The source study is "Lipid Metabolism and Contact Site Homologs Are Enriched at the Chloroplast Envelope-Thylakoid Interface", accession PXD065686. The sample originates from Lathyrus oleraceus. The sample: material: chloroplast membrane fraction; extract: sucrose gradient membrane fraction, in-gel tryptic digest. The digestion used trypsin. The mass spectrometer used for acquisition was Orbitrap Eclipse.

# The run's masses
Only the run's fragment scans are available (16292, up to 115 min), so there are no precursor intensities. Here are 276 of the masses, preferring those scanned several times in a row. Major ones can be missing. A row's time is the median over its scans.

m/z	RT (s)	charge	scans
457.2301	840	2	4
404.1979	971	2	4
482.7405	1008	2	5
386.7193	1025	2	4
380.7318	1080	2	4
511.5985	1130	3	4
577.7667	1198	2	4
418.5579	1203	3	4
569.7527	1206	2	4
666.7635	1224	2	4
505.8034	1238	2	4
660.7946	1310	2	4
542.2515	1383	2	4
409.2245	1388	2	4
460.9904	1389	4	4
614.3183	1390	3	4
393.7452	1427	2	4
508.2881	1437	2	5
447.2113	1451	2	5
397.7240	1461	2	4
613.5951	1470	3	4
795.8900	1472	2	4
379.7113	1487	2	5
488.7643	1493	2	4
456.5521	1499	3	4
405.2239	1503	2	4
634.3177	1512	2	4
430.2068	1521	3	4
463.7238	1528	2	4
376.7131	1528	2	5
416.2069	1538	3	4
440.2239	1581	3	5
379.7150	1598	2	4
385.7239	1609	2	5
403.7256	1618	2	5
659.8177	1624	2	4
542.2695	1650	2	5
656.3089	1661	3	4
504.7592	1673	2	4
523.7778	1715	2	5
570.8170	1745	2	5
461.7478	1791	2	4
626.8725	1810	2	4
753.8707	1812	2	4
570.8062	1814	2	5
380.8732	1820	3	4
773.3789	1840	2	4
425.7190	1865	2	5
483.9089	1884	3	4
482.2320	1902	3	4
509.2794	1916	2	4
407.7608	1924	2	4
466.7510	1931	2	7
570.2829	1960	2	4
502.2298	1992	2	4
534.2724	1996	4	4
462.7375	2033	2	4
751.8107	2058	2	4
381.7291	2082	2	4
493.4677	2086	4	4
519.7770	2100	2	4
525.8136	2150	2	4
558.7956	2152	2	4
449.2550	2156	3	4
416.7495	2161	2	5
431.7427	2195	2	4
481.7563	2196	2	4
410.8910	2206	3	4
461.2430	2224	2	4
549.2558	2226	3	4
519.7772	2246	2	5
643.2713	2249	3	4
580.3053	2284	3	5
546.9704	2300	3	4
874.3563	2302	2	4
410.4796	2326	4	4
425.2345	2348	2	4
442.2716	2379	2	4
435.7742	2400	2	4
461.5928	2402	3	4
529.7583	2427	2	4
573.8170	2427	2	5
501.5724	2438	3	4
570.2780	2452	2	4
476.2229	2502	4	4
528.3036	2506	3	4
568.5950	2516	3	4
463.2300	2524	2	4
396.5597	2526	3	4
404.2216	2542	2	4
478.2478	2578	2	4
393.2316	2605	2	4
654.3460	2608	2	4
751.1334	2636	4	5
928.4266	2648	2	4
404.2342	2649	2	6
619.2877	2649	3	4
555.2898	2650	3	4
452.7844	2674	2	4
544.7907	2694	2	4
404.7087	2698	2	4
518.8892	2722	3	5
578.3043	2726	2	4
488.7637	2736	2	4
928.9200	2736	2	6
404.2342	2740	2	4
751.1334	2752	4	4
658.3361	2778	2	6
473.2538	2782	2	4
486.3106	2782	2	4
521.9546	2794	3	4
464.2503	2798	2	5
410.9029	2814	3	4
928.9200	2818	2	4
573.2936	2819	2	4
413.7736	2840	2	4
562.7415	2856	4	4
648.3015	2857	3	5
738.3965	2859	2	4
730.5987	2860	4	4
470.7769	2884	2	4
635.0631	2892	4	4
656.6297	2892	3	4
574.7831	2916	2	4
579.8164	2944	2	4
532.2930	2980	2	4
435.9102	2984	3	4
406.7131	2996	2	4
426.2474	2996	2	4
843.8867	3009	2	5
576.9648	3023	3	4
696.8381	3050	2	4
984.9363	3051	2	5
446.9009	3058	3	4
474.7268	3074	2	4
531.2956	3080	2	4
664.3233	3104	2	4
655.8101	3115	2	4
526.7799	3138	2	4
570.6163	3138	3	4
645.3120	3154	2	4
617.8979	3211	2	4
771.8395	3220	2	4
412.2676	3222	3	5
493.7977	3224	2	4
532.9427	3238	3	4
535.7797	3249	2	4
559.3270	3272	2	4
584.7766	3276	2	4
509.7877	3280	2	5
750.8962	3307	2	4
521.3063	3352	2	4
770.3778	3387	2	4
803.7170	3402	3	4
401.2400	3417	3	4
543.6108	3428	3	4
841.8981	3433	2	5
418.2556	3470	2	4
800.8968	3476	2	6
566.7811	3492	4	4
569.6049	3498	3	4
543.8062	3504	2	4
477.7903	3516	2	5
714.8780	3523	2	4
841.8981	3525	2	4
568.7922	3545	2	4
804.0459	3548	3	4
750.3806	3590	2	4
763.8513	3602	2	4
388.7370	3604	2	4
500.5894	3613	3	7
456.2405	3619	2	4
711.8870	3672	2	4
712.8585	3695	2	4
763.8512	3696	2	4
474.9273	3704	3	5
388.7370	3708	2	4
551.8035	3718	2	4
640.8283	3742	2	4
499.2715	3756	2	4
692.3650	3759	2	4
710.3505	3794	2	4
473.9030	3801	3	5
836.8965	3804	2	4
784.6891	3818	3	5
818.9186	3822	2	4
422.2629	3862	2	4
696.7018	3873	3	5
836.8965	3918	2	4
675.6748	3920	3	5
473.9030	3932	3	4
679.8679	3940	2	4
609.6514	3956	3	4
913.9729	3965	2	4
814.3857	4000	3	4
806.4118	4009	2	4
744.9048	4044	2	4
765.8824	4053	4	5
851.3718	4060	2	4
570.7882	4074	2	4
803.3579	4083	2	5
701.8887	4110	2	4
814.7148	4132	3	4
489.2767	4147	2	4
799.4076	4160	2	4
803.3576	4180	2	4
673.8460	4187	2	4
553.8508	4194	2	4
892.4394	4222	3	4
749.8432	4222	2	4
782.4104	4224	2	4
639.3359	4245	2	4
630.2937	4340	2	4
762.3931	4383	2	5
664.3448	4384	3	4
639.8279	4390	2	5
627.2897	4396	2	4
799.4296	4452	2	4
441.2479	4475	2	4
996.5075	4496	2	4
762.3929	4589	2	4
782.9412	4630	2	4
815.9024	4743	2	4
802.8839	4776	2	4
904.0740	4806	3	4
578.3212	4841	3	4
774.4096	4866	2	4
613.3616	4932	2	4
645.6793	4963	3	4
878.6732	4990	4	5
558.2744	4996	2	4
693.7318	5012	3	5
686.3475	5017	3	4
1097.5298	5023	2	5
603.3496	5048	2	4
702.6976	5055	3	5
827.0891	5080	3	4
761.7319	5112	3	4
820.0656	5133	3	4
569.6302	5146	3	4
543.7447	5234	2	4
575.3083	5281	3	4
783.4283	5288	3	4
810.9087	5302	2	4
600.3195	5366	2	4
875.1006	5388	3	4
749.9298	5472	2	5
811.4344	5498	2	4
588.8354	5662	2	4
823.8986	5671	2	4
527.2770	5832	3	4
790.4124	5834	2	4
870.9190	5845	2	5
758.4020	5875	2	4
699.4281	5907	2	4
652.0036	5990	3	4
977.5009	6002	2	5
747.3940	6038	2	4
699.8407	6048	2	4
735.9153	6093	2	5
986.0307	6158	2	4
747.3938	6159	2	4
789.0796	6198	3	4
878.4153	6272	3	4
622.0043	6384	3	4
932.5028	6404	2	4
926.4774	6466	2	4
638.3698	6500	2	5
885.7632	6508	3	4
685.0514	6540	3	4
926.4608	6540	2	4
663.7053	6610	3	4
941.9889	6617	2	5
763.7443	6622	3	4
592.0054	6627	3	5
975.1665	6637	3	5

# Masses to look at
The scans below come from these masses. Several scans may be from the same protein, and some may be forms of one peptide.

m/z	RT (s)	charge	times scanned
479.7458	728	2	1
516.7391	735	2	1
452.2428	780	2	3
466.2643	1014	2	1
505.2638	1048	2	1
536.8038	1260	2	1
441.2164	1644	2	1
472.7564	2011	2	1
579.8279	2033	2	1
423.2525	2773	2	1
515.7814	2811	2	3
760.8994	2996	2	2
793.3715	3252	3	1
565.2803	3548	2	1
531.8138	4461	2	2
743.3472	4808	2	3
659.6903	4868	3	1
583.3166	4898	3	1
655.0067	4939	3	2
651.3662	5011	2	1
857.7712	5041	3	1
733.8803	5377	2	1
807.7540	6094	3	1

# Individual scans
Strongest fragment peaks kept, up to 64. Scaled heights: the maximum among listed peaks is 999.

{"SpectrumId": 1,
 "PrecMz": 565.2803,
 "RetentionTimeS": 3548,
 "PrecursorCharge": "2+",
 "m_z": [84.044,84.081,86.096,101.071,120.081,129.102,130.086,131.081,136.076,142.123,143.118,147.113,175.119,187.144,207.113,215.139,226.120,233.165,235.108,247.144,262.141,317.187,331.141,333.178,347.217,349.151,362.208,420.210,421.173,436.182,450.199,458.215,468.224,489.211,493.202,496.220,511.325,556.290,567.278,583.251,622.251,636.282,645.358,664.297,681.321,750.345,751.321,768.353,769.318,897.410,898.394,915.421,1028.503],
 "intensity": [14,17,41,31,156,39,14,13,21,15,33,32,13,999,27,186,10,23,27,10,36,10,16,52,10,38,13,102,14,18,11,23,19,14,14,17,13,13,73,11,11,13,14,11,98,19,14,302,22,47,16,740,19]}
First choice: TLFSNFSADK [0.99]
Peak assignments:
| m/z | ion |
|---|---|
| 84.08 | K-NH3 immonium |
| 86.10 | L/I immonium |
| 120.08 | F immonium |
| 129.10 | y1-H2O |
| 130.09 | y1-NH3 |
| 147.11 | y1 |
| 187.14 | a2 |
| 207.11 | internal FS-CO |
| 215.14 | b2 |
| 235.11 | internal FS |
| 262.14 | y2 |
| 331.14 | internal FSN-H2O |
| 333.18 | y3 |
| 349.15 | internal FSN |
| 362.21 | b3 |
| 420.21 | y4 |
| 421.17 | internal FSAD |
| 436.18 | internal SNFS |
| 458.22 | y8²⁺ |
| 496.22 | internal FSNF |
| 567.28 | y5 |
| 664.30 | y6-NH3 |
| 681.32 | y6 |
| 750.35 | y7-H2O |
| 751.32 | y7-NH3 |
| 768.35 | y7 |
| 897.41 | y8-H2O |
| 898.39 | y8-NH3 |
| 915.42 | y8 |
| 1028.50 | y9 |

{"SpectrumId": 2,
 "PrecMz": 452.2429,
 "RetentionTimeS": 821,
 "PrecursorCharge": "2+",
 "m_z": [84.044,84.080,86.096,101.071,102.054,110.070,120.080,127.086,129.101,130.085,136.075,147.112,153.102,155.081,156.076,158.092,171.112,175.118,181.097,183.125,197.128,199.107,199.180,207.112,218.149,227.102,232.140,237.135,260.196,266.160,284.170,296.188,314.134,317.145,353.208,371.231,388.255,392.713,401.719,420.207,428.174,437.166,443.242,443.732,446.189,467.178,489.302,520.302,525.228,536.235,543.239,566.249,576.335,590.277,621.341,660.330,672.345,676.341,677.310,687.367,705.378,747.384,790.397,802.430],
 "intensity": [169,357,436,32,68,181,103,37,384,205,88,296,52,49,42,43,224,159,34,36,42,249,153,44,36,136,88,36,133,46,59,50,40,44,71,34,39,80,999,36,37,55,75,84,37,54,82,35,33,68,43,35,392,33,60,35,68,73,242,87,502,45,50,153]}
First choice: TPESTQLK [0.99]
Peak assignments:
| m/z | ion |
|---|---|
| 84.04 | E-H2O immonium |
| 84.08 | K-NH3 immonium |
| 86.10 | L/I immonium |
| 101.07 | Q immonium |
| 102.05 | E immonium |
| 129.10 | y1-H2O |
| 130.09 | y1-NH3 |
| 147.11 | y1 |
| 171.11 | a2 |
| 181.10 | b2-H2O |
| 199.11 | b2 |
| 227.10 | internal PE |
| 260.20 | y2 |
| 314.13 | internal PES |
| 317.15 | internal STQ |
| 371.23 | y3-NH3 |
| 388.26 | y3 |
| 392.71 | y7-H2O²⁺ |
| 401.72 | y7²⁺ |
| 443.24 | parent-H2O²⁺ |
| 443.73 | parent-NH3²⁺ |
| 446.19 | internal ESTQ |
| 489.30 | y4 |
| 543.24 | internal PESTQ |
| 576.34 | y5 |
| 687.37 | y6-H2O |
| 705.38 | y6 |
| 802.43 | y7 |

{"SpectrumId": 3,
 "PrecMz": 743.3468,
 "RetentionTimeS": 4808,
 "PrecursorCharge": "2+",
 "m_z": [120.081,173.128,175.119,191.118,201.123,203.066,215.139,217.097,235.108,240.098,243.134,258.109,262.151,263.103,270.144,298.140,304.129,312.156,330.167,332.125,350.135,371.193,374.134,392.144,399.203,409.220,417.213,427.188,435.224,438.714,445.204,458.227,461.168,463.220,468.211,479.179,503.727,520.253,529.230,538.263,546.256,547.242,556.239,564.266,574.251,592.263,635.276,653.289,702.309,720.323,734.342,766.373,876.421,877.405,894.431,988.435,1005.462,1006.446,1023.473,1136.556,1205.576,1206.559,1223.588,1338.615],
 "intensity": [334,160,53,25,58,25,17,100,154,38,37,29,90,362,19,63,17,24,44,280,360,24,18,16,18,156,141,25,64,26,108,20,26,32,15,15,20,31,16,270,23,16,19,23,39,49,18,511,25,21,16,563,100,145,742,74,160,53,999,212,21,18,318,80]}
First choice: FDSLEQLDEFSR [0.99]
Peak assignments:
| m/z | ion |
|---|---|
| 120.08 | F immonium |
| 173.13 | internal SL-CO |
| 175.12 | y1 |
| 201.12 | internal SL |
| 203.07 | internal DS |
| 215.14 | internal LE-CO |
| 235.11 | a2 |
| 240.10 | internal EQ-H2O |
| 243.13 | internal LE |
| 258.11 | internal EQ |
| 262.15 | y2 |
| 263.10 | b2 |
| 312.16 | internal SLE-H2O |
| 330.17 | internal SLE |
| 332.13 | b3-H2O |
| 350.14 | b3 |
| 371.19 | internal LEQ |
| 374.13 | internal DEF-H2O |
| 392.14 | internal DEF |
| 409.22 | y3 |
| 435.22 | a4 |
| 438.71 | y7-H2O²⁺ |
| 445.20 | b4-H2O |
| 458.23 | internal SLEQ |
| 463.22 | b4 |
| 479.18 | internal DEFS |
| 503.73 | y8-NH3²⁺ |
| 520.25 | y4-H2O |
| 538.26 | y4 |
| 564.27 | a5 |
| 574.25 | b5-H2O |
| 592.26 | b5 |
| 635.28 | y5-H2O |
| 653.29 | y5 |
| 702.31 | b6-H2O |
| 720.32 | b6 |
| 734.34 | parent-H2O²⁺ |
| 766.37 | y6 |
| 876.42 | y7-H2O |
| 877.41 | y7-NH3 |
| 894.43 | y7 |
| 1005.46 | y8-H2O |
| 1006.45 | y8-NH3 |
| 1023.47 | y8 |
| 1136.56 | y9 |
| 1205.58 | y10-H2O |
| 1206.56 | y10-NH3 |
| 1223.59 | y10 |
| 1338.62 | y11 |

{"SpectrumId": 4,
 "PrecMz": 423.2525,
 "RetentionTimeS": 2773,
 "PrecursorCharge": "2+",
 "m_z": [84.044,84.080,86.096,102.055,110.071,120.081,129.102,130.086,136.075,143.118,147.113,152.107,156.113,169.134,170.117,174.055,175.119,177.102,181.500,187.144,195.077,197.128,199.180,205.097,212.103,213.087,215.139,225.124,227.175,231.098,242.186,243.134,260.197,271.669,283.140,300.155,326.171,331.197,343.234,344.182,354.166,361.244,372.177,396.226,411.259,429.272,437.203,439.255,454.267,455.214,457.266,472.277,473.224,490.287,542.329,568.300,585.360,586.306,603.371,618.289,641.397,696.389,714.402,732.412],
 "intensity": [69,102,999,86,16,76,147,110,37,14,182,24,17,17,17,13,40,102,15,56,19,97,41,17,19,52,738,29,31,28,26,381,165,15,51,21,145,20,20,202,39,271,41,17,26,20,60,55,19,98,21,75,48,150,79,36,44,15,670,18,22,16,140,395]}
First choice: LELETLK [0.99]
Peak assignments:
| m/z | ion |
|---|---|
| 84.04 | E-H2O immonium |
| 84.08 | K-NH3 immonium |
| 86.10 | L/I immonium |
| 102.06 | E immonium |
| 129.10 | y1-H2O |
| 130.09 | y1-NH3 |
| 147.11 | y1 |
| 213.09 | internal ET-H2O |
| 215.14 | a2 |
| 225.12 | b2-H2O |
| 231.10 | internal ET |
| 242.19 | y2-H2O |
| 243.13 | b2 |
| 260.20 | y2 |
| 326.17 | internal LET-H2O |
| 343.23 | y3-H2O |
| 344.18 | internal LET |
| 354.17 | internal ELE-H2O |
| 361.24 | y3 |
| 372.18 | internal ELE |
| 457.27 | internal LETL |
| 472.28 | y4-H2O |
| 473.22 | internal ELET |
| 490.29 | y4 |
| 568.30 | b5-H2O |
| 585.36 | y5-H2O |
| 586.31 | b5 |
| 603.37 | y5 |
| 714.40 | y6-H2O |
| 732.41 | y6 |

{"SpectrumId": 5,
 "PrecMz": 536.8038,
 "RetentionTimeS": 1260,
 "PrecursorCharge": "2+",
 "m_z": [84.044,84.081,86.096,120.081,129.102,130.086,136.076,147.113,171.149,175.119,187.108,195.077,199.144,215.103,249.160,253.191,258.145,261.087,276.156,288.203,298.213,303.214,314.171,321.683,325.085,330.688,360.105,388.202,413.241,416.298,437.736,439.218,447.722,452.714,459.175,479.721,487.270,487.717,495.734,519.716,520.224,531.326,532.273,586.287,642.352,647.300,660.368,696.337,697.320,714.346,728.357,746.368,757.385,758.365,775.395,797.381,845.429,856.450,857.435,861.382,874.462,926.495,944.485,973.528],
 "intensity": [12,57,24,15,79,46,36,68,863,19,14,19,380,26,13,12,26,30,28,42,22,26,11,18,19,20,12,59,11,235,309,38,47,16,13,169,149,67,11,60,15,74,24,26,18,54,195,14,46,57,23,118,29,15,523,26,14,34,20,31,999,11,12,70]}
First choice: VVVDEDLRK [0.99]
Peak assignments:
| m/z | ion |
|---|---|
| 84.04 | E-H2O immonium |
| 84.08 | K-NH3 immonium |
| 86.10 | L/I immonium |
| 129.10 | y1-H2O |
| 130.09 | y1-NH3 |
| 147.11 | y1 |
| 171.15 | a2 |
| 187.11 | internal VD-CO |
| 199.14 | b2 |
| 215.10 | internal VD |
| 298.21 | b3 |
| 303.21 | y2 |
| 314.17 | internal VVD |
| 321.68 | y5-H2O²⁺ |
| 330.69 | y5²⁺ |
| 360.11 | internal DED |
| 388.20 | y6²⁺ |
| 413.24 | b4 |
| 416.30 | y3 |
| 437.74 | y7²⁺ |
| 459.18 | internal VDED |
| 487.27 | y8²⁺ |
| 531.33 | y4 |
| 642.35 | y5-H2O |
| 660.37 | y5 |
| 757.39 | y6-H2O |
| 758.37 | y6-NH3 |
| 775.40 | y6 |
| 856.45 | y7-H2O |
| 857.44 | y7-NH3 |
| 874.46 | y7 |
| 926.50 | b8 |
| 973.53 | y8 |
Probably co-isolated: NPM(ox)QFYEK (2+, m/z 536.74): y2 276.16, y3 439.22, y4 586.29, y5 714.35, y6 861.38

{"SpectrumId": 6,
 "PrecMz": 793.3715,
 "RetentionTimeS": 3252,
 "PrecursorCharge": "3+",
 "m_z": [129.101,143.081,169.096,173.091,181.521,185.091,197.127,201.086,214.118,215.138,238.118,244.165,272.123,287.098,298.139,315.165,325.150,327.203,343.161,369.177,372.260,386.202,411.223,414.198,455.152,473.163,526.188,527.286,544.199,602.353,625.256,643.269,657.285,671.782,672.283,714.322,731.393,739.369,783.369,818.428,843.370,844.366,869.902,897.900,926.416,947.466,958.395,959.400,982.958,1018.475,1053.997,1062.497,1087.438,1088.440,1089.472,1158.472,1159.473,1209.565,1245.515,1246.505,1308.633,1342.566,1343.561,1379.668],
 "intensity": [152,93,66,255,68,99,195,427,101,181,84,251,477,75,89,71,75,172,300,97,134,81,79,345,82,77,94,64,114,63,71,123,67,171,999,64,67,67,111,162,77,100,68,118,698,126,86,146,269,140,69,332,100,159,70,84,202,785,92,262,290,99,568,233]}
First choice: AEAAAIGGGDGEAVFDESETEKPK [0.99]
Peak assignments:
| m/z | ion |
|---|---|
| 129.10 | y1-H2O |
| 143.08 | internal AA |
| 173.09 | a2 |
| 201.09 | b2 |
| 214.12 | internal AAA |
| 244.17 | y2 |
| 272.12 | b3 |
| 287.10 | internal GGGD |
| 315.17 | a4 |
| 325.15 | b4-H2O |
| 327.20 | internal AAAI |
| 343.16 | b4 |
| 372.26 | y3 |
| 386.20 | a5 |
| 414.20 | b5 |
| 527.29 | b6 |
| 602.35 | y5 |
| 731.39 | y6 |
| 783.37 | y14²⁺ |
| 818.43 | y7 |
| 897.90 | y17²⁺ |
| 926.42 | y18²⁺ |
| 947.47 | y8 |
| 982.96 | y19²⁺ |
| 1018.48 | y20²⁺ |
| 1054.00 | y21²⁺ |
| 1062.50 | y9 |
| 1209.57 | y10 |
| 1308.63 | y11 |
| 1379.67 | y12 |

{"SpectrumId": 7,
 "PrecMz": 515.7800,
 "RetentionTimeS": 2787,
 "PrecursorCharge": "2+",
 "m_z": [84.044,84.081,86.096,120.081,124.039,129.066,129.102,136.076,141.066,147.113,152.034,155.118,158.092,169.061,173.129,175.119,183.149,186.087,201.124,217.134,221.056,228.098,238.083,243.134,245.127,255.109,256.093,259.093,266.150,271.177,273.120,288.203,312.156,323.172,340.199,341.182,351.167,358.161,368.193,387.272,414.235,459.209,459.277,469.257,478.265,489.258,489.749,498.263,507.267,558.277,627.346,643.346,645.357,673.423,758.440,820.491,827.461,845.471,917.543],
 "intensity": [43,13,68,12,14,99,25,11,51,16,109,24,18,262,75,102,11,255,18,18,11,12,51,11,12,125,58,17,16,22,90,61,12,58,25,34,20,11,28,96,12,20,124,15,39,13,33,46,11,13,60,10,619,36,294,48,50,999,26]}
First choice: GQSIEEVLR [0.99]
Peak assignments:
| m/z | ion |
|---|---|
| 84.04 | E-H2O immonium |
| 86.10 | L/I immonium |
| 158.09 | a2 |
| 169.06 | b2-NH3 |
| 173.13 | internal SI-CO |
| 175.12 | y1 |
| 186.09 | b2 |
| 201.12 | internal SI |
| 243.13 | internal IE |
| 245.13 | a3 |
| 255.11 | b3-H2O |
| 256.09 | b3-NH3 |
| 259.09 | internal EE |
| 271.18 | y2-NH3 |
| 273.12 | b3 |
| 288.20 | y2 |
| 358.16 | internal EEV |
| 368.19 | b4-H2O |
| 387.27 | y3 |
| 414.24 | y7-H2O²⁺ |
| 459.21 | internal SIEE |
| 478.27 | y8-H2O²⁺ |
| 507.27 | parent-NH3²⁺ |
| 627.35 | y5-H2O |
| 645.36 | y5 |
| 758.44 | y6 |
| 827.46 | y7-H2O |
| 845.47 | y7 |

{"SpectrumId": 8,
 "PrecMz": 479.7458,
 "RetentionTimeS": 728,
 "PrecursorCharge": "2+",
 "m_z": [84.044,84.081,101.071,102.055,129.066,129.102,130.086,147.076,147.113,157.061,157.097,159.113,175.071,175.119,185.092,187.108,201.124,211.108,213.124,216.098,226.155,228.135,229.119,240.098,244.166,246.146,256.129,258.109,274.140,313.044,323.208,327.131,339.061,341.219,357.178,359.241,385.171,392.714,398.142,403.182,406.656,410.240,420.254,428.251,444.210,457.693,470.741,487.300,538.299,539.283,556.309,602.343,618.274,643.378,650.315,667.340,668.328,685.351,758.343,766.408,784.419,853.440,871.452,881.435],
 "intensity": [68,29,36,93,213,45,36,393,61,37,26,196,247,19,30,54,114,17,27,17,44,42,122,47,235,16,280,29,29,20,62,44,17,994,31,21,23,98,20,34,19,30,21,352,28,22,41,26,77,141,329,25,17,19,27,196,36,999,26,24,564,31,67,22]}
First choice: SSVEQSPPK [0.99]
Peak assignments:
| m/z | ion |
|---|---|
| 84.04 | E-H2O immonium |
| 84.08 | K-NH3 immonium |
| 101.07 | Q immonium |
| 102.06 | E immonium |
| 129.10 | y1-H2O |
| 130.09 | y1-NH3 |
| 147.08 | a2 |
| 147.11 | y1 |
| 157.06 | b2-H2O |
| 157.10 | internal SP-CO |
| 159.11 | internal SV-CO |
| 175.07 | b2 |
| 185.09 | internal SP |
| 187.11 | internal SV |
| 201.12 | internal VE-CO |
| 211.11 | internal VE-H2O |
| 216.10 | internal QS |
| 226.16 | y2-H2O |
| 229.12 | internal VE |
| 240.10 | internal EQ-H2O |
| 244.17 | y2 |
| 246.15 | a3 |
| 256.13 | b3-H2O |
| 258.11 | internal EQ |
| 274.14 | b3 |
| 323.21 | y3-H2O |
| 341.22 | y3 |
| 357.18 | internal VEQ |
| 385.17 | b4-H2O |
| 392.71 | y7²⁺ |
| 403.18 | b4 |
| 410.24 | y4-H2O |
| 428.25 | y4 |
| 444.21 | internal SVEQ |
| 470.74 | parent-H2O²⁺ |
| 538.30 | y5-H2O |
| 539.28 | y5-NH3 |
| 556.31 | y5 |
| 618.27 | b6 |
| 667.34 | y6-H2O |
| 668.33 | y6-NH3 |
| 685.35 | y6 |
| 766.41 | y7-H2O |
| 784.42 | y7 |
| 853.44 | y8-H2O |
| 871.45 | y8 |

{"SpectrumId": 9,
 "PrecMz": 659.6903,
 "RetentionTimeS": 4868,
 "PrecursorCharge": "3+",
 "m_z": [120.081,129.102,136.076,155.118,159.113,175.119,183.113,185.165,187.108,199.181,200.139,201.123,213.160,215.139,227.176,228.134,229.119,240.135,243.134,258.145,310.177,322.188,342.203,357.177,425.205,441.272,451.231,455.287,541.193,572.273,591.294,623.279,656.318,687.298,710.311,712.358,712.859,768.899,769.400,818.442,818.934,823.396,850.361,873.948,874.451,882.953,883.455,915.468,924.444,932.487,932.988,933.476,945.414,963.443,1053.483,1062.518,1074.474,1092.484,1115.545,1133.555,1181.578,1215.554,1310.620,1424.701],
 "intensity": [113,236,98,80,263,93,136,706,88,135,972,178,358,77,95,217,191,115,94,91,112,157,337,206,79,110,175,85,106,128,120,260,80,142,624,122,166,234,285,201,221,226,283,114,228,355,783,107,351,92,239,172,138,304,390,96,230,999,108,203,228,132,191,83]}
First choice: IVEVLLEKETLSGDEFR [0.99]
Peak assignments:
| m/z | ion |
|---|---|
| 120.08 | F immonium |
| 175.12 | y1 |
| 183.11 | internal LS-H2O |
| 185.17 | a2 |
| 199.18 | internal LL-CO |
| 201.12 | internal LS |
| 213.16 | b2 |
| 215.14 | internal TL |
| 227.18 | internal LL |
| 229.12 | internal VE |
| 240.14 | internal EK-H2O |
| 243.13 | internal LE |
| 258.15 | internal EK |
| 322.19 | y2 |
| 342.20 | b3 |
| 441.27 | b4 |
| 451.23 | y3 |
| 455.29 | internal EVLL |
| 591.29 | y10²⁺ |
| 623.28 | y5 |
| 710.31 | y6 |
| 712.36 | y12²⁺ |
| 712.86 | y12²⁺ isotope |
| 768.90 | y13²⁺ |
| 769.40 | y13²⁺ isotope |
| 818.44 | y14²⁺ |
| 823.40 | y7 |
| 873.95 | y15-H2O²⁺ |
| 874.45 | y15-H2O²⁺ isotope |
| 882.95 | y15²⁺ |
| 924.44 | y8 |
| 932.49 | y16²⁺ |
| 1053.48 | y9 |
| 1181.58 | y10 |
| 1310.62 | y11 |
Probably co-isolated: NIELYDFDKY (2+, m/z 660.31): b2 228.13, y2 310.18, b3 357.18, y3 425.21, y4 572.27, y5 687.30, y6 850.36, y7 963.44, y8 1092.48

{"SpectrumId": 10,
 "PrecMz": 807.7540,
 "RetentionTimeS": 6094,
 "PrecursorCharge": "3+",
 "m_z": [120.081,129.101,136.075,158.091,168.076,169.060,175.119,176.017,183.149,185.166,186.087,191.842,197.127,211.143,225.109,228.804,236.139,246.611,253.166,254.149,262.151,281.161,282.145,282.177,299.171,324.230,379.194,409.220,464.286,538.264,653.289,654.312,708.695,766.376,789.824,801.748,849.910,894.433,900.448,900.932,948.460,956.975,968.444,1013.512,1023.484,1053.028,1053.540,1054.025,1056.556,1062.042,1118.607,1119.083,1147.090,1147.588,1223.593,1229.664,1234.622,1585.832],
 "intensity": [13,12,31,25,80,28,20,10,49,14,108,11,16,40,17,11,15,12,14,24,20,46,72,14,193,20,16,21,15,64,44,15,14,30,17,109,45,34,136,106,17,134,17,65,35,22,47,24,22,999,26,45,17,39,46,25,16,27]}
Compared with scan 3, the neutral mass is about 935.56 Da heavier. The peaks in common include that scan's y2, y3, y4, y5, y6, y7, y8 and y10.
First choice: QGIPLITGRFDSLEQLDEFSR [0.99]
Peak assignments:
| m/z | ion |
|---|---|
| 120.08 | F immonium |
| 158.09 | a2 |
| 168.08 | b2-H2O |
| 169.06 | b2-NH3 |
| 175.12 | y1 |
| 183.15 | internal IP-CO |
| 186.09 | b2 |
| 211.14 | internal IP |
| 262.15 | y2 |
| 281.16 | b3-H2O |
| 282.15 | b3-NH3 |
| 299.17 | b3 |
| 324.23 | internal IPL |
| 379.19 | b4-NH3 |
| 409.22 | y3 |
| 538.26 | y4 |
| 653.29 | y5 |
| 766.38 | y6 |
| 801.75 | parent-H2O³⁺ |
| 849.91 | y14²⁺ |
| 894.43 | y7 |
| 948.46 | y16-NH3²⁺ |
| 956.98 | y16²⁺ |
| 1013.51 | y17²⁺ |
| 1023.48 | y8 |
| 1053.03 | y18-H2O²⁺ |
| 1053.54 | y18-NH3²⁺ |
| 1062.04 | y18²⁺ |
| 1147.09 | y20²⁺ |
| 1147.59 | y20²⁺ isotope |
| 1223.59 | y10 |

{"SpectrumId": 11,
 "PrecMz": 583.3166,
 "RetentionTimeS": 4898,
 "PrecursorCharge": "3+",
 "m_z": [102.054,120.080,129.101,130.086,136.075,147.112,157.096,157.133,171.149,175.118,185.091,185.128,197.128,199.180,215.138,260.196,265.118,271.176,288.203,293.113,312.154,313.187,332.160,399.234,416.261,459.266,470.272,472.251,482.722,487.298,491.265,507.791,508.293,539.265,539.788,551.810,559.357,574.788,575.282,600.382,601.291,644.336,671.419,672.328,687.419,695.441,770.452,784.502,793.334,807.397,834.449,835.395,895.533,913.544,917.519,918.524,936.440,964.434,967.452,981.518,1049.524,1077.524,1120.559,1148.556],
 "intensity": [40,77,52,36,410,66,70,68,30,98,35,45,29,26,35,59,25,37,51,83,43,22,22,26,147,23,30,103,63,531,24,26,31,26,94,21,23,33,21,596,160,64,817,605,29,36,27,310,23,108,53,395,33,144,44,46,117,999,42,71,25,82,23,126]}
First choice: RLSDEAYEIALAQIR [0.99]
Peak assignments:
| m/z | ion |
|---|---|
| 102.05 | E immonium |
| 136.08 | Y immonium |
| 157.13 | internal IA-CO |
| 175.12 | y1 |
| 185.13 | internal IA |
| 265.12 | internal YE-CO |
| 271.18 | y2-NH3 |
| 288.20 | y2 |
| 293.11 | internal YE |
| 313.19 | internal LAQ |
| 399.23 | y3-NH3 |
| 416.26 | y3 |
| 470.27 | y4-NH3 |
| 472.25 | b4 |
| 482.72 | b8²⁺ |
| 487.30 | y4 |
| 539.27 | b9²⁺ |
| 574.79 | b10²⁺ |
| 600.38 | y5 |
| 601.29 | b5 |
| 644.34 | a6 |
| 671.42 | y6 |
| 672.33 | b6 |
| 784.50 | y7 |
| 807.40 | a7 |
| 835.40 | b7 |
| 895.53 | y8-H2O |
| 913.54 | y8 |
| 936.44 | a8 |
| 964.43 | b8 |
| 1049.52 | a9 |
| 1077.52 | b9 |
| 1120.56 | a10 |
| 1148.56 | b10 |
Probably co-isolated: SPFM(ox)QWLLK (2+, m/z 583.31): y1 147.11, b2 185.09, y2 260.20, b3 332.16, y4 559.36, y5 687.42, b6 793.33, y6 834.45, y7 981.52

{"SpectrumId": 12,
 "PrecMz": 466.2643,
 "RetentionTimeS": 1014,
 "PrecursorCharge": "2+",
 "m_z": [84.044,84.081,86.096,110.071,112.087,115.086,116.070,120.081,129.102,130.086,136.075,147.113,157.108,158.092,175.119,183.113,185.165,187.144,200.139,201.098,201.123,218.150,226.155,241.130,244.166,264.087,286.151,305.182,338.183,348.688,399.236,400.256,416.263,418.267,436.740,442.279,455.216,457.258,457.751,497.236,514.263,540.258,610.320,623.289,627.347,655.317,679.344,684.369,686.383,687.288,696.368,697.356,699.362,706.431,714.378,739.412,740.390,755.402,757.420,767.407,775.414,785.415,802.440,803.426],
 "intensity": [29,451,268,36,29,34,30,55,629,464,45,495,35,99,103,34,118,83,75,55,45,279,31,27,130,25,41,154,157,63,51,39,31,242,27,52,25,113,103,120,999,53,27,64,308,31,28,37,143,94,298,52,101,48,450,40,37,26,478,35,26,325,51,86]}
First choice: RELDLSAK [0.99]
Peak assignments:
| m/z | ion |
|---|---|
| 84.04 | E-H2O immonium |
| 84.08 | K-NH3 immonium |
| 86.10 | L/I immonium |
| 112.09 | R-NH3 immonium |
| 129.10 | y1-H2O |
| 130.09 | y1-NH3 |
| 147.11 | y1 |
| 200.14 | y2-H2O |
| 201.12 | y2-NH3 |
| 218.15 | y2 |
| 286.15 | b2 |
| 305.18 | y3 |
| 348.69 | b6-H2O²⁺ |
| 399.24 | b3 |
| 400.26 | y4-H2O |
| 418.27 | y4 |
| 457.26 | parent-H2O²⁺ |
| 457.75 | parent-NH3²⁺ |
| 497.24 | b4-NH3 |
| 514.26 | b4 |
| 610.32 | b5-NH3 |
| 627.35 | b5 |
| 686.38 | a6 |
| 696.37 | b6-H2O |
| 697.36 | b6-NH3 |
| 714.38 | b6 |
| 757.42 | a7 |
| 767.41 | b7-H2O |
| 775.41 | y7 |
| 785.42 | b7 |

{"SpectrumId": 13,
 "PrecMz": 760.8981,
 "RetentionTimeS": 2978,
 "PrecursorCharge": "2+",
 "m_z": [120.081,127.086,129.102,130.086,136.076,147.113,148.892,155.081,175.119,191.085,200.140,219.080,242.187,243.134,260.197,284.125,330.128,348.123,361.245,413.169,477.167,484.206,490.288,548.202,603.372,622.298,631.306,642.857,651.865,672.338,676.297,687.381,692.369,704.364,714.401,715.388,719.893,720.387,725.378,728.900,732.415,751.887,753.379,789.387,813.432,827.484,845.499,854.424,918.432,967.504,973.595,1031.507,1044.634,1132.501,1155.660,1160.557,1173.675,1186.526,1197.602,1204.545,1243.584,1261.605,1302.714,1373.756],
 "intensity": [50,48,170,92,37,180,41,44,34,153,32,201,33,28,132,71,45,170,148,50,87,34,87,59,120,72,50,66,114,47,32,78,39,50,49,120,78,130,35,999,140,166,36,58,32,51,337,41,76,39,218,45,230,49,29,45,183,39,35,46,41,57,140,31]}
Against scan 4, the neutral mass is about 675.29 Da heavier. Recurring here: that scan's y1, y2, y3, y4, y5 and y6. Shifted by that mass: that scan's b2 to 918.43 (b8 here), b5 to 1261.61 (b11 here).
First choice: M(ox)AEEAKLELETLK [0.99]
Peak assignments:
| m/z | ion |
|---|---|
| 129.10 | y1-H2O |
| 130.09 | y1-NH3 |
| 147.11 | y1 |
| 155.08 | b2-CH4SO |
| 191.09 | a2 |
| 200.14 | internal AK |
| 219.08 | b2 |
| 242.19 | y2-H2O |
| 243.13 | internal LE |
| 260.20 | y2 |
| 284.13 | b3-CH4SO |
| 330.13 | internal AEE |
| 348.12 | b3 |
| 361.25 | y3 |
| 413.17 | b4-CH4SO |
| 477.17 | b4 |
| 484.21 | b5-CH4SO |
| 490.29 | y4 |
| 548.20 | b5 |
| 603.37 | y5 |
| 622.30 | b11-H2O²⁺ |
| 631.31 | b11²⁺ |
| 642.86 | y11-H2O²⁺ |
| 651.87 | y11²⁺ |
| 676.30 | b6 |
| 687.38 | y12²⁺ |
| 714.40 | y6-H2O |
| 715.39 | y6-NH3 |
| 728.90 | parent-CH4SO²⁺ |
| 732.42 | y6 |
| 751.89 | parent-H2O²⁺ |
| 789.39 | b7 |
| 827.48 | y7-H2O |
| 845.50 | y7 |
| 854.42 | b8-CH4SO |
| 918.43 | b8 |
| 973.60 | y8 |
| 1031.51 | b9 |
| 1044.63 | y9 |
| 1155.66 | y10-H2O |
| 1160.56 | b10 |
| 1173.68 | y10 |
| 1197.60 | b11-CH4SO |
| 1243.58 | b11-H2O |
| 1261.61 | b11 |
| 1302.71 | y11 |
| 1373.76 | y12 |

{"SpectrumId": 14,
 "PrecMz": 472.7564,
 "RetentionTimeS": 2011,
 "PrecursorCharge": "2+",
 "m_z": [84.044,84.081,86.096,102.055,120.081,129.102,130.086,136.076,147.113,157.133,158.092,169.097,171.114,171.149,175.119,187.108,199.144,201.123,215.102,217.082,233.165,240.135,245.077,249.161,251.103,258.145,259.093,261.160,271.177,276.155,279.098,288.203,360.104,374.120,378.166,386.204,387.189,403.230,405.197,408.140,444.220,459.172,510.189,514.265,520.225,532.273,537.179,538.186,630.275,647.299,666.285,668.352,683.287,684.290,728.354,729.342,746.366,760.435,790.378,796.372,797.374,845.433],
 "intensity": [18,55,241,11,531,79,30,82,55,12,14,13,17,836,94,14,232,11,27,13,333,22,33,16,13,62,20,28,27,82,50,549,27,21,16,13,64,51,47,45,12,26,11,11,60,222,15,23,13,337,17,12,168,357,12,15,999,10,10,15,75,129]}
Against scan 5, the neutral mass is about 128.09 Da lighter. Recurring here: that scan's b2. Shifted by that mass: that scan's y2 to 175.12 (y1 here), y3 to 288.20 (y2 here), y4 to 403.23 (y3 here), y5 to 532.27 (y4 here), y6 to 647.30 (y5 here).
First choice: VVVDEDLR [0.99]
Peak assignments:
| m/z | ion |
|---|---|
| 84.04 | E-H2O immonium |
| 86.10 | L/I immonium |
| 102.06 | E immonium |
| 158.09 | y1-NH3 |
| 171.15 | a2 |
| 175.12 | y1 |
| 187.11 | internal VD-CO |
| 199.14 | b2 |
| 215.10 | internal VD |
| 217.08 | internal DE-CO |
| 245.08 | internal DE |
| 271.18 | y2-NH3 |
| 288.20 | y2 |
| 360.10 | internal DED |
| 386.20 | y3-NH3 |
| 403.23 | y3 |
| 459.17 | internal VDED |
| 514.27 | y4-H2O |
| 532.27 | y4 |
| 630.28 | y5-NH3 |
| 647.30 | y5 |
| 728.35 | y6-H2O |
| 729.34 | y6-NH3 |
| 746.37 | y6 |
| 845.43 | y7 |
Probably co-isolated: FIYDEEK (2+, m/z 472.22): y1 147.11, b2 261.16, y2 276.16, y3 405.20, y4 520.23, y5 683.29, y6 796.37

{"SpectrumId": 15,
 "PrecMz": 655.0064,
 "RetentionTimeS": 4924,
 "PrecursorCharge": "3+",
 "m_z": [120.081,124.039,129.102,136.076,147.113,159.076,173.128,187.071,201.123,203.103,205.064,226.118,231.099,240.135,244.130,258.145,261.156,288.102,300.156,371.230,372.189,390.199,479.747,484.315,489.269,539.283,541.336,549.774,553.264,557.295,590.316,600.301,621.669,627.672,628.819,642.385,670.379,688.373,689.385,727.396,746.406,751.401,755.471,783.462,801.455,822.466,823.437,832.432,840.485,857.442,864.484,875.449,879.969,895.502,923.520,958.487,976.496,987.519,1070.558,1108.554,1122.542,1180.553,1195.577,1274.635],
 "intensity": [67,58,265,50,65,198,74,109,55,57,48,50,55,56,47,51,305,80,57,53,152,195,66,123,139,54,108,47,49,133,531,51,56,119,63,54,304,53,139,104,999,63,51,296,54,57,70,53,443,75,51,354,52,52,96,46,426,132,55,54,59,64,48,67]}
First choice: DALKELLGM(ox)TEGVTVENK [0.99]
Peak assignments:
| m/z | ion |
|---|---|
| 129.10 | y1-H2O |
| 147.11 | y1 |
| 159.08 | a2 |
| 173.13 | internal VT-CO |
| 187.07 | b2 |
| 201.12 | internal VT |
| 203.10 | internal TE-CO |
| 205.06 | internal GM(ox) |
| 231.10 | internal TE |
| 240.14 | internal KE-H2O |
| 244.13 | y2-NH3 |
| 258.15 | internal KE |
| 261.16 | y2 |
| 300.16 | b3 |
| 371.23 | internal LKE |
| 372.19 | y3-H2O |
| 390.20 | y3 |
| 479.75 | y9-H2O²⁺ |
| 484.32 | internal LKEL |
| 489.27 | y4 |
| 539.28 | b5-H2O |
| 553.26 | y10-H2O²⁺ |
| 557.30 | b5 |
| 590.32 | y5 |
| 600.30 | b11-H2O²⁺ |
| 628.82 | b12-H2O²⁺ |
| 642.39 | a6 |
| 670.38 | b6 |
| 689.39 | y6 |
| 746.41 | y7 |
| 755.47 | a7 |
| 783.46 | b7 |
| 822.47 | b8-H2O |
| 823.44 | y15-H2O²⁺ |
| 832.43 | y15²⁺ |
| 840.49 | b8 |
| 857.44 | y8-H2O |
| 875.45 | y8 |
| 879.97 | y16-H2O²⁺ |
| 923.52 | b9-CH4SO |
| 958.49 | y9-H2O |
| 976.50 | y9 |
| 987.52 | b9 |
| 1070.56 | b10-H2O |
| 1180.55 | y11 |
| 1274.64 | b12 |

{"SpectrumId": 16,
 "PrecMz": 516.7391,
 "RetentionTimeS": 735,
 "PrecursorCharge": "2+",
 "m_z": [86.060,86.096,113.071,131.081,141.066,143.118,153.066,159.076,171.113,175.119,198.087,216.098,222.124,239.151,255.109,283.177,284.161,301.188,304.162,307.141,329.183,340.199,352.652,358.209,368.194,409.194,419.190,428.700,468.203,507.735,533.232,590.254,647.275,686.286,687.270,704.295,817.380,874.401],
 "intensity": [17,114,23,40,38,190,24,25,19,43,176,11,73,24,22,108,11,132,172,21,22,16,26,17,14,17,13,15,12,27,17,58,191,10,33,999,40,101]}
First choice: GTGIGGGNDER [0.99]
Peak assignments:
| m/z | ion |
|---|---|
| 86.10 | L/I immonium |
| 131.08 | a2 |
| 141.07 | b2-H2O |
| 143.12 | internal GI-CO |
| 159.08 | b2 |
| 171.11 | internal GI |
| 175.12 | y1 |
| 198.09 | b3-H2O |
| 216.10 | b3 |
| 301.19 | a4 |
| 304.16 | y2 |
| 329.18 | b4 |
| 352.65 | y7²⁺ |
| 368.19 | b5-H2O |
| 409.19 | y8²⁺ |
| 419.19 | y3 |
| 428.70 | y9-H2O²⁺ |
| 507.74 | parent-H2O²⁺ |
| 533.23 | y4 |
| 590.25 | y5 |
| 647.28 | y6 |
| 686.29 | y7-H2O |
| 687.27 | y7-NH3 |
| 704.30 | y7 |
| 817.38 | y8 |
| 874.40 | y9 |

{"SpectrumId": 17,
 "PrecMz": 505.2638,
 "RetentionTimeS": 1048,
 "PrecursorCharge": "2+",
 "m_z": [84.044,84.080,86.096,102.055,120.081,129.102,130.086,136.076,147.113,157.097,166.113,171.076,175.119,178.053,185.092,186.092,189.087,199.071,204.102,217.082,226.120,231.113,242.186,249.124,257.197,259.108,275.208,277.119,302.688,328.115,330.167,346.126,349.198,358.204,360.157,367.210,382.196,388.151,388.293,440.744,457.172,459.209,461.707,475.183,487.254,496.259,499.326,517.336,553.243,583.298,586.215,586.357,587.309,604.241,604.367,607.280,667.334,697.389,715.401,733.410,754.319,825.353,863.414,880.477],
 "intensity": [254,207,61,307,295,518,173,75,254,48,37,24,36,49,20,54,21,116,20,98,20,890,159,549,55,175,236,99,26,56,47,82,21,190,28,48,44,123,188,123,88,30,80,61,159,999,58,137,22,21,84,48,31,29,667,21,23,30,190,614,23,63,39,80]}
First choice: EFESELKK [0.99]
Peak assignments:
| m/z | ion |
|---|---|
| 84.04 | E-H2O immonium |
| 84.08 | K-NH3 immonium |
| 86.10 | L/I immonium |
| 102.06 | a1 |
| 120.08 | F immonium |
| 129.10 | y1-H2O |
| 130.09 | y1-NH3 |
| 147.11 | y1 |
| 189.09 | internal ES-CO |
| 199.07 | internal ES-H2O |
| 217.08 | internal ES |
| 242.19 | internal LK |
| 249.12 | a2 |
| 257.20 | y2-H2O |
| 259.11 | b2-H2O |
| 275.21 | y2 |
| 277.12 | b2 |
| 302.69 | y5²⁺ |
| 328.12 | internal ESE-H2O |
| 330.17 | internal SEL |
| 346.13 | internal ESE |
| 358.20 | y6-H2O²⁺ |
| 367.21 | y6²⁺ |
| 388.15 | b3-H2O |
| 388.29 | y3 |
| 440.74 | y7²⁺ |
| 459.21 | internal ESEL |
| 475.18 | b4-H2O |
| 496.26 | parent-H2O²⁺ |
| 499.33 | y4-H2O |
| 517.34 | y4 |
| 586.36 | y5-H2O |
| 604.37 | y5 |
| 715.40 | y6-H2O |
| 733.41 | y6 |
| 863.41 | b7 |
| 880.48 | y7 |

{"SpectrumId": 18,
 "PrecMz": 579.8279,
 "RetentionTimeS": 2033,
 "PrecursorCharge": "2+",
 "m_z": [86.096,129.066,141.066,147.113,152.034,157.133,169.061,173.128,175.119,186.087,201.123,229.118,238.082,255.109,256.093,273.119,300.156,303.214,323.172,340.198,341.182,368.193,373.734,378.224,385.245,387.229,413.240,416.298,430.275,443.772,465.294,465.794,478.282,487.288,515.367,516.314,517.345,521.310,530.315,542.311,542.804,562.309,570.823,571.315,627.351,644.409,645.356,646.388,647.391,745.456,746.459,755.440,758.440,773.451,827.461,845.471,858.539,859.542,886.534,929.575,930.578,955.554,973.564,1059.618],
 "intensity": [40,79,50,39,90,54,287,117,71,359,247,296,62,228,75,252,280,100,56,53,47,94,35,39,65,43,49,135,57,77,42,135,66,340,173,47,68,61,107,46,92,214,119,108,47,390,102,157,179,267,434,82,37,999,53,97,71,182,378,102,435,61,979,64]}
Compared with scan 7, the neutral mass is about 128.10 Da heavier. Recurring here: scan 7's b2 and b3. Shifted by that mass: scan 7's y1 to 303.21 (y2 here), y2 to 416.30 (y3 here), y3 to 515.37 (y4 here), y5 to 773.45 (y6 here), y6 to 886.53 (y7 here).
First choice: GQSIEEVLRK [0.99]
Peak assignments:
| m/z | ion |
|---|---|
| 86.10 | L/I immonium |
| 147.11 | y1 |
| 169.06 | b2-NH3 |
| 173.13 | internal SI-CO |
| 186.09 | b2 |
| 201.12 | internal SI |
| 229.12 | internal EV |
| 255.11 | b3-H2O |
| 256.09 | b3-NH3 |
| 273.12 | b3 |
| 303.21 | y2 |
| 368.19 | b4-H2O |
| 378.22 | y6-H2O²⁺ |
| 387.23 | y6²⁺ |
| 416.30 | y3 |
| 443.77 | y7²⁺ |
| 478.28 | y8-H2O²⁺ |
| 487.29 | y8²⁺ |
| 515.37 | y4 |
| 542.31 | y9-H2O²⁺ |
| 542.80 | y9-NH3²⁺ |
| 570.82 | parent-H2O²⁺ |
| 571.32 | parent-NH3²⁺ |
| 644.41 | y5 |
| 755.44 | y6-H2O |
| 773.45 | y6 |
| 886.53 | y7 |
| 955.55 | y8-H2O |
| 973.56 | y8 |

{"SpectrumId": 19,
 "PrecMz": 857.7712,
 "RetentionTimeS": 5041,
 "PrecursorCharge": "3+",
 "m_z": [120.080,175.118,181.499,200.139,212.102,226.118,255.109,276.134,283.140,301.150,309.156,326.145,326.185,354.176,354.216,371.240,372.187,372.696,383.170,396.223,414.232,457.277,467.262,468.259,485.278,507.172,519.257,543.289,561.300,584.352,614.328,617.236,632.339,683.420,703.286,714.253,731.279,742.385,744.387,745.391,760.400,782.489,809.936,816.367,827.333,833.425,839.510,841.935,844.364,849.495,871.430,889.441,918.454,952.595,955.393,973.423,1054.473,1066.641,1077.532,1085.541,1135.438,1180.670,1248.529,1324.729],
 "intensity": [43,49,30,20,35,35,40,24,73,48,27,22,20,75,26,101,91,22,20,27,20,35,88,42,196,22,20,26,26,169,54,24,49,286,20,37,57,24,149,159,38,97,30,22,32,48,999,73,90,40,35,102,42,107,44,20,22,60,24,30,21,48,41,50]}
First choice: AGATALFQEPNM(ox)GSNNIGVVVNPVR [0.99]
Peak assignments:
| m/z | ion |
|---|---|
| 120.08 | F immonium |
| 175.12 | y1 |
| 212.10 | internal PN |
| 276.13 | internal FQ |
| 283.14 | b4-H2O |
| 301.15 | b4 |
| 354.18 | b5-H2O |
| 354.22 | y3-NH3 |
| 371.24 | y3 |
| 372.19 | b5 |
| 467.26 | b6-H2O |
| 468.26 | y4-NH3 |
| 584.35 | y5 |
| 614.33 | b7-H2O |
| 617.24 | internal PNM(ox)GSN |
| 632.34 | b7 |
| 683.42 | y6 |
| 742.39 | b8-H2O |
| 760.40 | b8 |
| 782.49 | y7 |
| 809.94 | y16-CH4SO²⁺ |
| 833.43 | y16-NH3²⁺ |
| 839.51 | y8 |
| 841.94 | y16²⁺ |
| 871.43 | b9-H2O |
| 889.44 | b9 |
| 952.60 | y9 |
| 1066.64 | y10 |
| 1180.67 | y11 |
| 1324.73 | y13 |

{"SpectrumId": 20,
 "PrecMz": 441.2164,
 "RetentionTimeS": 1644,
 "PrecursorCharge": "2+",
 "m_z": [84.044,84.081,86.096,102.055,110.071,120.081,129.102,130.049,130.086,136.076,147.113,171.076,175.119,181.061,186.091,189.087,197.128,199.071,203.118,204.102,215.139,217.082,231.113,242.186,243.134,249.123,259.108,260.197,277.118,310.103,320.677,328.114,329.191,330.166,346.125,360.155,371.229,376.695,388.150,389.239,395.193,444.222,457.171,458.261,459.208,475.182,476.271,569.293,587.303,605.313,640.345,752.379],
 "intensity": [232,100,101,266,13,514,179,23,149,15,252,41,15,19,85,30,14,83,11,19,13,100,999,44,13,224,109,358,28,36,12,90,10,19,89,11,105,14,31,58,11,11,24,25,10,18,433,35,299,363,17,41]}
Relative to scan 17, the neutral mass is about 128.09 Da lighter. Shared peaks include that scan's b2 and y1. Moved by the same mass: scan 17's y3 to 260.20 (y2 here), y4 to 389.24 (y3 here), y5 to 476.27 (y4 here), y6 to 605.31 (y5 here), y7 to 752.38 (y6 here).
First choice: EFESELK [0.99]
Peak assignments:
| m/z | ion |
|---|---|
| 84.04 | E-H2O immonium |
| 84.08 | K-NH3 immonium |
| 86.10 | L/I immonium |
| 102.06 | a1 |
| 120.08 | F immonium |
| 129.10 | y1-H2O |
| 130.09 | y1-NH3 |
| 147.11 | y1 |
| 189.09 | internal ES-CO |
| 199.07 | internal ES-H2O |
| 215.14 | internal EL-CO |
| 217.08 | internal ES |
| 242.19 | y2-H2O |
| 243.13 | internal EL |
| 249.12 | a2 |
| 259.11 | b2-H2O |
| 260.20 | y2 |
| 277.12 | b2 |
| 328.11 | internal ESE-H2O |
| 330.17 | internal SEL |
| 346.13 | internal ESE |
| 371.23 | y3-H2O |
| 376.70 | y6²⁺ |
| 388.15 | b3-H2O |
| 389.24 | y3 |
| 458.26 | y4-H2O |
| 459.21 | internal ESEL |
| 475.18 | b4-H2O |
| 476.27 | y4 |
| 587.30 | y5-H2O |
| 605.31 | y5 |
| 752.38 | y6 |

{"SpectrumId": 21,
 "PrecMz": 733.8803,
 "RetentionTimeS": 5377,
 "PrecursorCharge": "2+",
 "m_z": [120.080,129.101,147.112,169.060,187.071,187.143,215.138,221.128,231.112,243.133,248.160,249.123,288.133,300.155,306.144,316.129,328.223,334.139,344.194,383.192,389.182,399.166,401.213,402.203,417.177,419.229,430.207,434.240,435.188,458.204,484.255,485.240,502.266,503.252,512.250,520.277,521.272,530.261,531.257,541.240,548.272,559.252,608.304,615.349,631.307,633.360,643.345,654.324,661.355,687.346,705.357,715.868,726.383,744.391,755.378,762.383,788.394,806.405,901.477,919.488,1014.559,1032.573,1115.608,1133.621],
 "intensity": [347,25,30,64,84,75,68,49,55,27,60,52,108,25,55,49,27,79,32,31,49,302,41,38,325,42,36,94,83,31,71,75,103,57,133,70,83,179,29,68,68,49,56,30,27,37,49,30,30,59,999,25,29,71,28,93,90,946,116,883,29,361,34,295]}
First choice: EGFTLLTPSSWTK [0.99]
Peak assignments:
| m/z | ion |
|---|---|
| 120.08 | F immonium |
| 129.10 | y1-H2O |
| 147.11 | y1 |
| 169.06 | b2-H2O |
| 187.07 | b2 |
| 187.14 | internal TL-CO |
| 215.14 | internal TL |
| 221.13 | internal FT-CO |
| 231.11 | internal FT-H2O |
| 248.16 | y2 |
| 249.12 | internal FT |
| 288.13 | internal WT |
| 306.14 | a3 |
| 316.13 | b3-H2O |
| 328.22 | internal TLL |
| 334.14 | b3 |
| 417.18 | b4-H2O |
| 419.23 | internal GFTL |
| 434.24 | y3 |
| 435.19 | b4 |
| 458.20 | internal PSSW |
| 520.28 | a5 |
| 521.27 | y4 |
| 530.26 | b5-H2O |
| 548.27 | b5 |
| 559.25 | internal PSSWT |
| 608.30 | y5 |
| 633.36 | a6 |
| 643.35 | b6-H2O |
| 661.36 | b6 |
| 687.35 | y6-H2O |
| 705.36 | y6 |
| 744.39 | b7-H2O |
| 788.39 | y7-H2O |
| 806.41 | y7 |
| 901.48 | y8-H2O |
| 919.49 | y8 |
| 1014.56 | y9-H2O |
| 1032.57 | y9 |
| 1115.61 | y10-H2O |
| 1133.62 | y10 |

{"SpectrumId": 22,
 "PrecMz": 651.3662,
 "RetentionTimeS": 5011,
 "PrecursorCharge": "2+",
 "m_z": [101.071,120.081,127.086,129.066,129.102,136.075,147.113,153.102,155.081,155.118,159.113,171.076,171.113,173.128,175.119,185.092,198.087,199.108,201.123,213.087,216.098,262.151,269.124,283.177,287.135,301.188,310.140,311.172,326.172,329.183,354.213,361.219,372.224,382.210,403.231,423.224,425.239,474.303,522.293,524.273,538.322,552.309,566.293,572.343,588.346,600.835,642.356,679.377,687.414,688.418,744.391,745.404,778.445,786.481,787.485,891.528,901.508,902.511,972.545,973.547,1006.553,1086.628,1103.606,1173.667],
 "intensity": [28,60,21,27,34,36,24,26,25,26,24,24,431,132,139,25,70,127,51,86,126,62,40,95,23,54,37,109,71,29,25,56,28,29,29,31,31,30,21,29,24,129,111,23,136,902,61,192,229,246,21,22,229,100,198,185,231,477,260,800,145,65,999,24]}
First choice: GASIADVVNIVSR as its M+1 isotope [0.99]
Peak assignments:
| m/z | ion |
|---|---|
| 101.07 | a2 |
| 129.07 | b2 |
| 175.12 | y1 |
| 198.09 | b3-H2O |
| 216.10 | b3 |
| 262.15 | y2 |
| 301.19 | a4 |
| 311.17 | b4-H2O |
| 329.18 | b4 |
| 361.22 | y3 |
| 382.21 | b5-H2O |
| 474.30 | y4 |
| 588.35 | y5 |
| 642.36 | parent-NH3²⁺ |
| 687.41 | y6 |
| 688.42 | y6 isotope |
| 786.48 | y7 |
| 787.49 | y7 isotope |
| 901.51 | y8 |
| 902.51 | y8 isotope |
| 972.55 | y9 |
| 973.55 | y9 isotope |

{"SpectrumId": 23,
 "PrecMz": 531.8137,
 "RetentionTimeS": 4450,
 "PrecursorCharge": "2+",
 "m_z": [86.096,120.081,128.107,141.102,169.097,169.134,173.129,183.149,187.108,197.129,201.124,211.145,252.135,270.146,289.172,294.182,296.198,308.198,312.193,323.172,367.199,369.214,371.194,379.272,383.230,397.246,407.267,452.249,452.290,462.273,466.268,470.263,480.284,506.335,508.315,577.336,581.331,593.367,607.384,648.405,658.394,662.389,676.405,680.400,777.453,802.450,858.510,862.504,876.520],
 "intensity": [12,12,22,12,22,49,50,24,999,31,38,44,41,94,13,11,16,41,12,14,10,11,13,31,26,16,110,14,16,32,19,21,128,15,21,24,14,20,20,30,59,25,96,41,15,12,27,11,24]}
First choice: VTPATPLPVPA [0.98]
Peak assignments:
| m/z | ion |
|---|---|
| 86.10 | L/I immonium |
| 169.10 | y2-H2O |
| 169.13 | internal PV-CO |
| 173.13 | a2 |
| 183.15 | internal PL-CO |
| 187.11 | y2 |
| 197.13 | internal PV |
| 201.12 | b2 |
| 211.15 | internal PL |
| 252.14 | internal TPA-H2O |
| 270.15 | internal TPA |
| 294.18 | internal PVP |
| 308.20 | internal PLP |
| 312.19 | internal TPL |
| 367.20 | internal PATP |
| 369.21 | b4 |
| 371.19 | internal TPAT |
| 383.23 | y4 |
| 407.27 | internal PLPV |
| 452.25 | b5-H2O |
| 470.26 | b5 |
| 480.28 | internal PATPL |
| 577.34 | internal PATPLP |
| 593.37 | y6 |
| 662.39 | b7-H2O |
| 676.41 | y7-H2O |
| 680.40 | b7 |
| 777.45 | b8 |
| 858.51 | b9-H2O |
| 862.50 | y9 |
| 876.52 | b9 |

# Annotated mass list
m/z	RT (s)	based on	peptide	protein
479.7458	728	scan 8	SSVEQSPPK	SOUL heme-binding family protein (A0A9D5BA31)
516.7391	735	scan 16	GTGIGGGNDER	ATP-dependent zinc metalloprotease FTSH 2 (A0A9D4ZU44)
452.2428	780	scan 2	TPESTQLK	DUF7895 domain-containing protein (A0A9D4VS05)
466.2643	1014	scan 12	RELDLSAK	Tetratricopeptide repeat domain-containing protein pyg7 (A0A9D5A6Y0)
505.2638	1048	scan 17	EFESELKK	Sec-independent protein translocase protein TATA, chloroplastic (A0A9D5AZ57)
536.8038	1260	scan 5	VVVDEDLRK	SLH domain-containing protein (A0A9D5BIE7)
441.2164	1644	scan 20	EFESELK	Sec-independent protein translocase protein TATA, chloroplastic (A0A9D5AZ57)
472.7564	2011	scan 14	VVVDEDLR	SLH domain-containing protein (A0A9D5BIE7)
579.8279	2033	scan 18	GQSIEEVLRK	Uncharacterized protein (A0A9D5A426)
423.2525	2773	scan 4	LELETLK	SLH domain-containing protein (A0A9D5BIE7)
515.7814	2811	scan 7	GQSIEEVLR	Uncharacterized protein (A0A9D5A426)
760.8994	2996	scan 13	M(ox)AEEAKLELETLK	SLH domain-containing protein (A0A9D5BIE7)
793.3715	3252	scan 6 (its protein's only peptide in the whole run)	AEAAAIGGGDGEAVFDESETEKPK	ADP,ATP carrier protein (A0A9D5AM61) (rests on one peptide)
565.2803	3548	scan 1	TLFSNFSADK	Uncharacterized protein (A0A9D4XRE4)
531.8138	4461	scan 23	VTPATPLPVPA	ATP-dependent zinc metalloprotease FTSH 2 (A0A9D4ZU44)
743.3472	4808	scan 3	FDSLEQLDEFSR	psbE
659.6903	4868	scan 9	IVEVLLEKETLSGDEFR	ATP-dependent zinc metalloprotease FTSH 2 (A0A9D4ZU44)
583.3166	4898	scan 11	RLSDEAYEIALAQIR	ATP-dependent zinc metalloprotease FTSH 2 (A0A9D4ZU44)
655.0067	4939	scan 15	DALKELLGM(ox)TEGVTVENK	Tetratricopeptide repeat domain-containing protein pyg7 (A0A9D5A6Y0)
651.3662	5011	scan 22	GASIADVVNIVSR as its M+1 isotope	mTERF protein (A0A9D5GYV8)
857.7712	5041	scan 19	AGATALFQEPNM(ox)GSNNIGVVVNPVR	PsbP domain-containing protein 2 (A0A9D5ABA6)
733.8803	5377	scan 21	EGFTLLTPSSWTK	PsbP domain-containing protein 2 (A0A9D5ABA6)
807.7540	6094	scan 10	QGIPLITGRFDSLEQLDEFSR	psbE

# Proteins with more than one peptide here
- Scans 3 and 10: 2 peptides of Cytochrome b559 subunit alpha (psbE, P13554). These scans cover residues 61-81 of its 83 residues.
- Scans 4, 5, 13 and 14: 4 peptides of SLH domain-containing protein (KIW84_012805, A0A9D5BIE7). These scans cover residues 718-730 and 845-853 of its 983 residues.
- Scans 7 and 18: 2 peptides of Uncharacterized protein (KIW84_061211, A0A9D5A426). These scans cover residues 147-156 of its 297 residues.
- Scans 9, 11, 16 and 23: 4 peptides of ATP-dependent zinc metalloprotease FTSH 2 (KIW84_072256, A0A9D4ZU44). These scans cover residues 342-352, 631-645, 654-670 and 685-695 of its 695 residues.
- Scans 12 and 15: 2 peptides of Tetratricopeptide repeat domain-containing protein pyg7 (KIW84_065046, A0A9D5A6Y0). These scans cover residues 169-176 and 302-319 of its 319 residues.
- Scans 17 and 20: 2 peptides of Sec-independent protein translocase protein TATA, chloroplastic (KIW84_030328, A0A9D5AZ57). These scans cover residues 106-113 of its 146 residues.
- Scans 19 and 21: 2 peptides of PsbP domain-containing protein 2 (KIW84_051923, A0A9D5ABA6). These scans cover residues 91-103 and 107-131 of its 239 residues.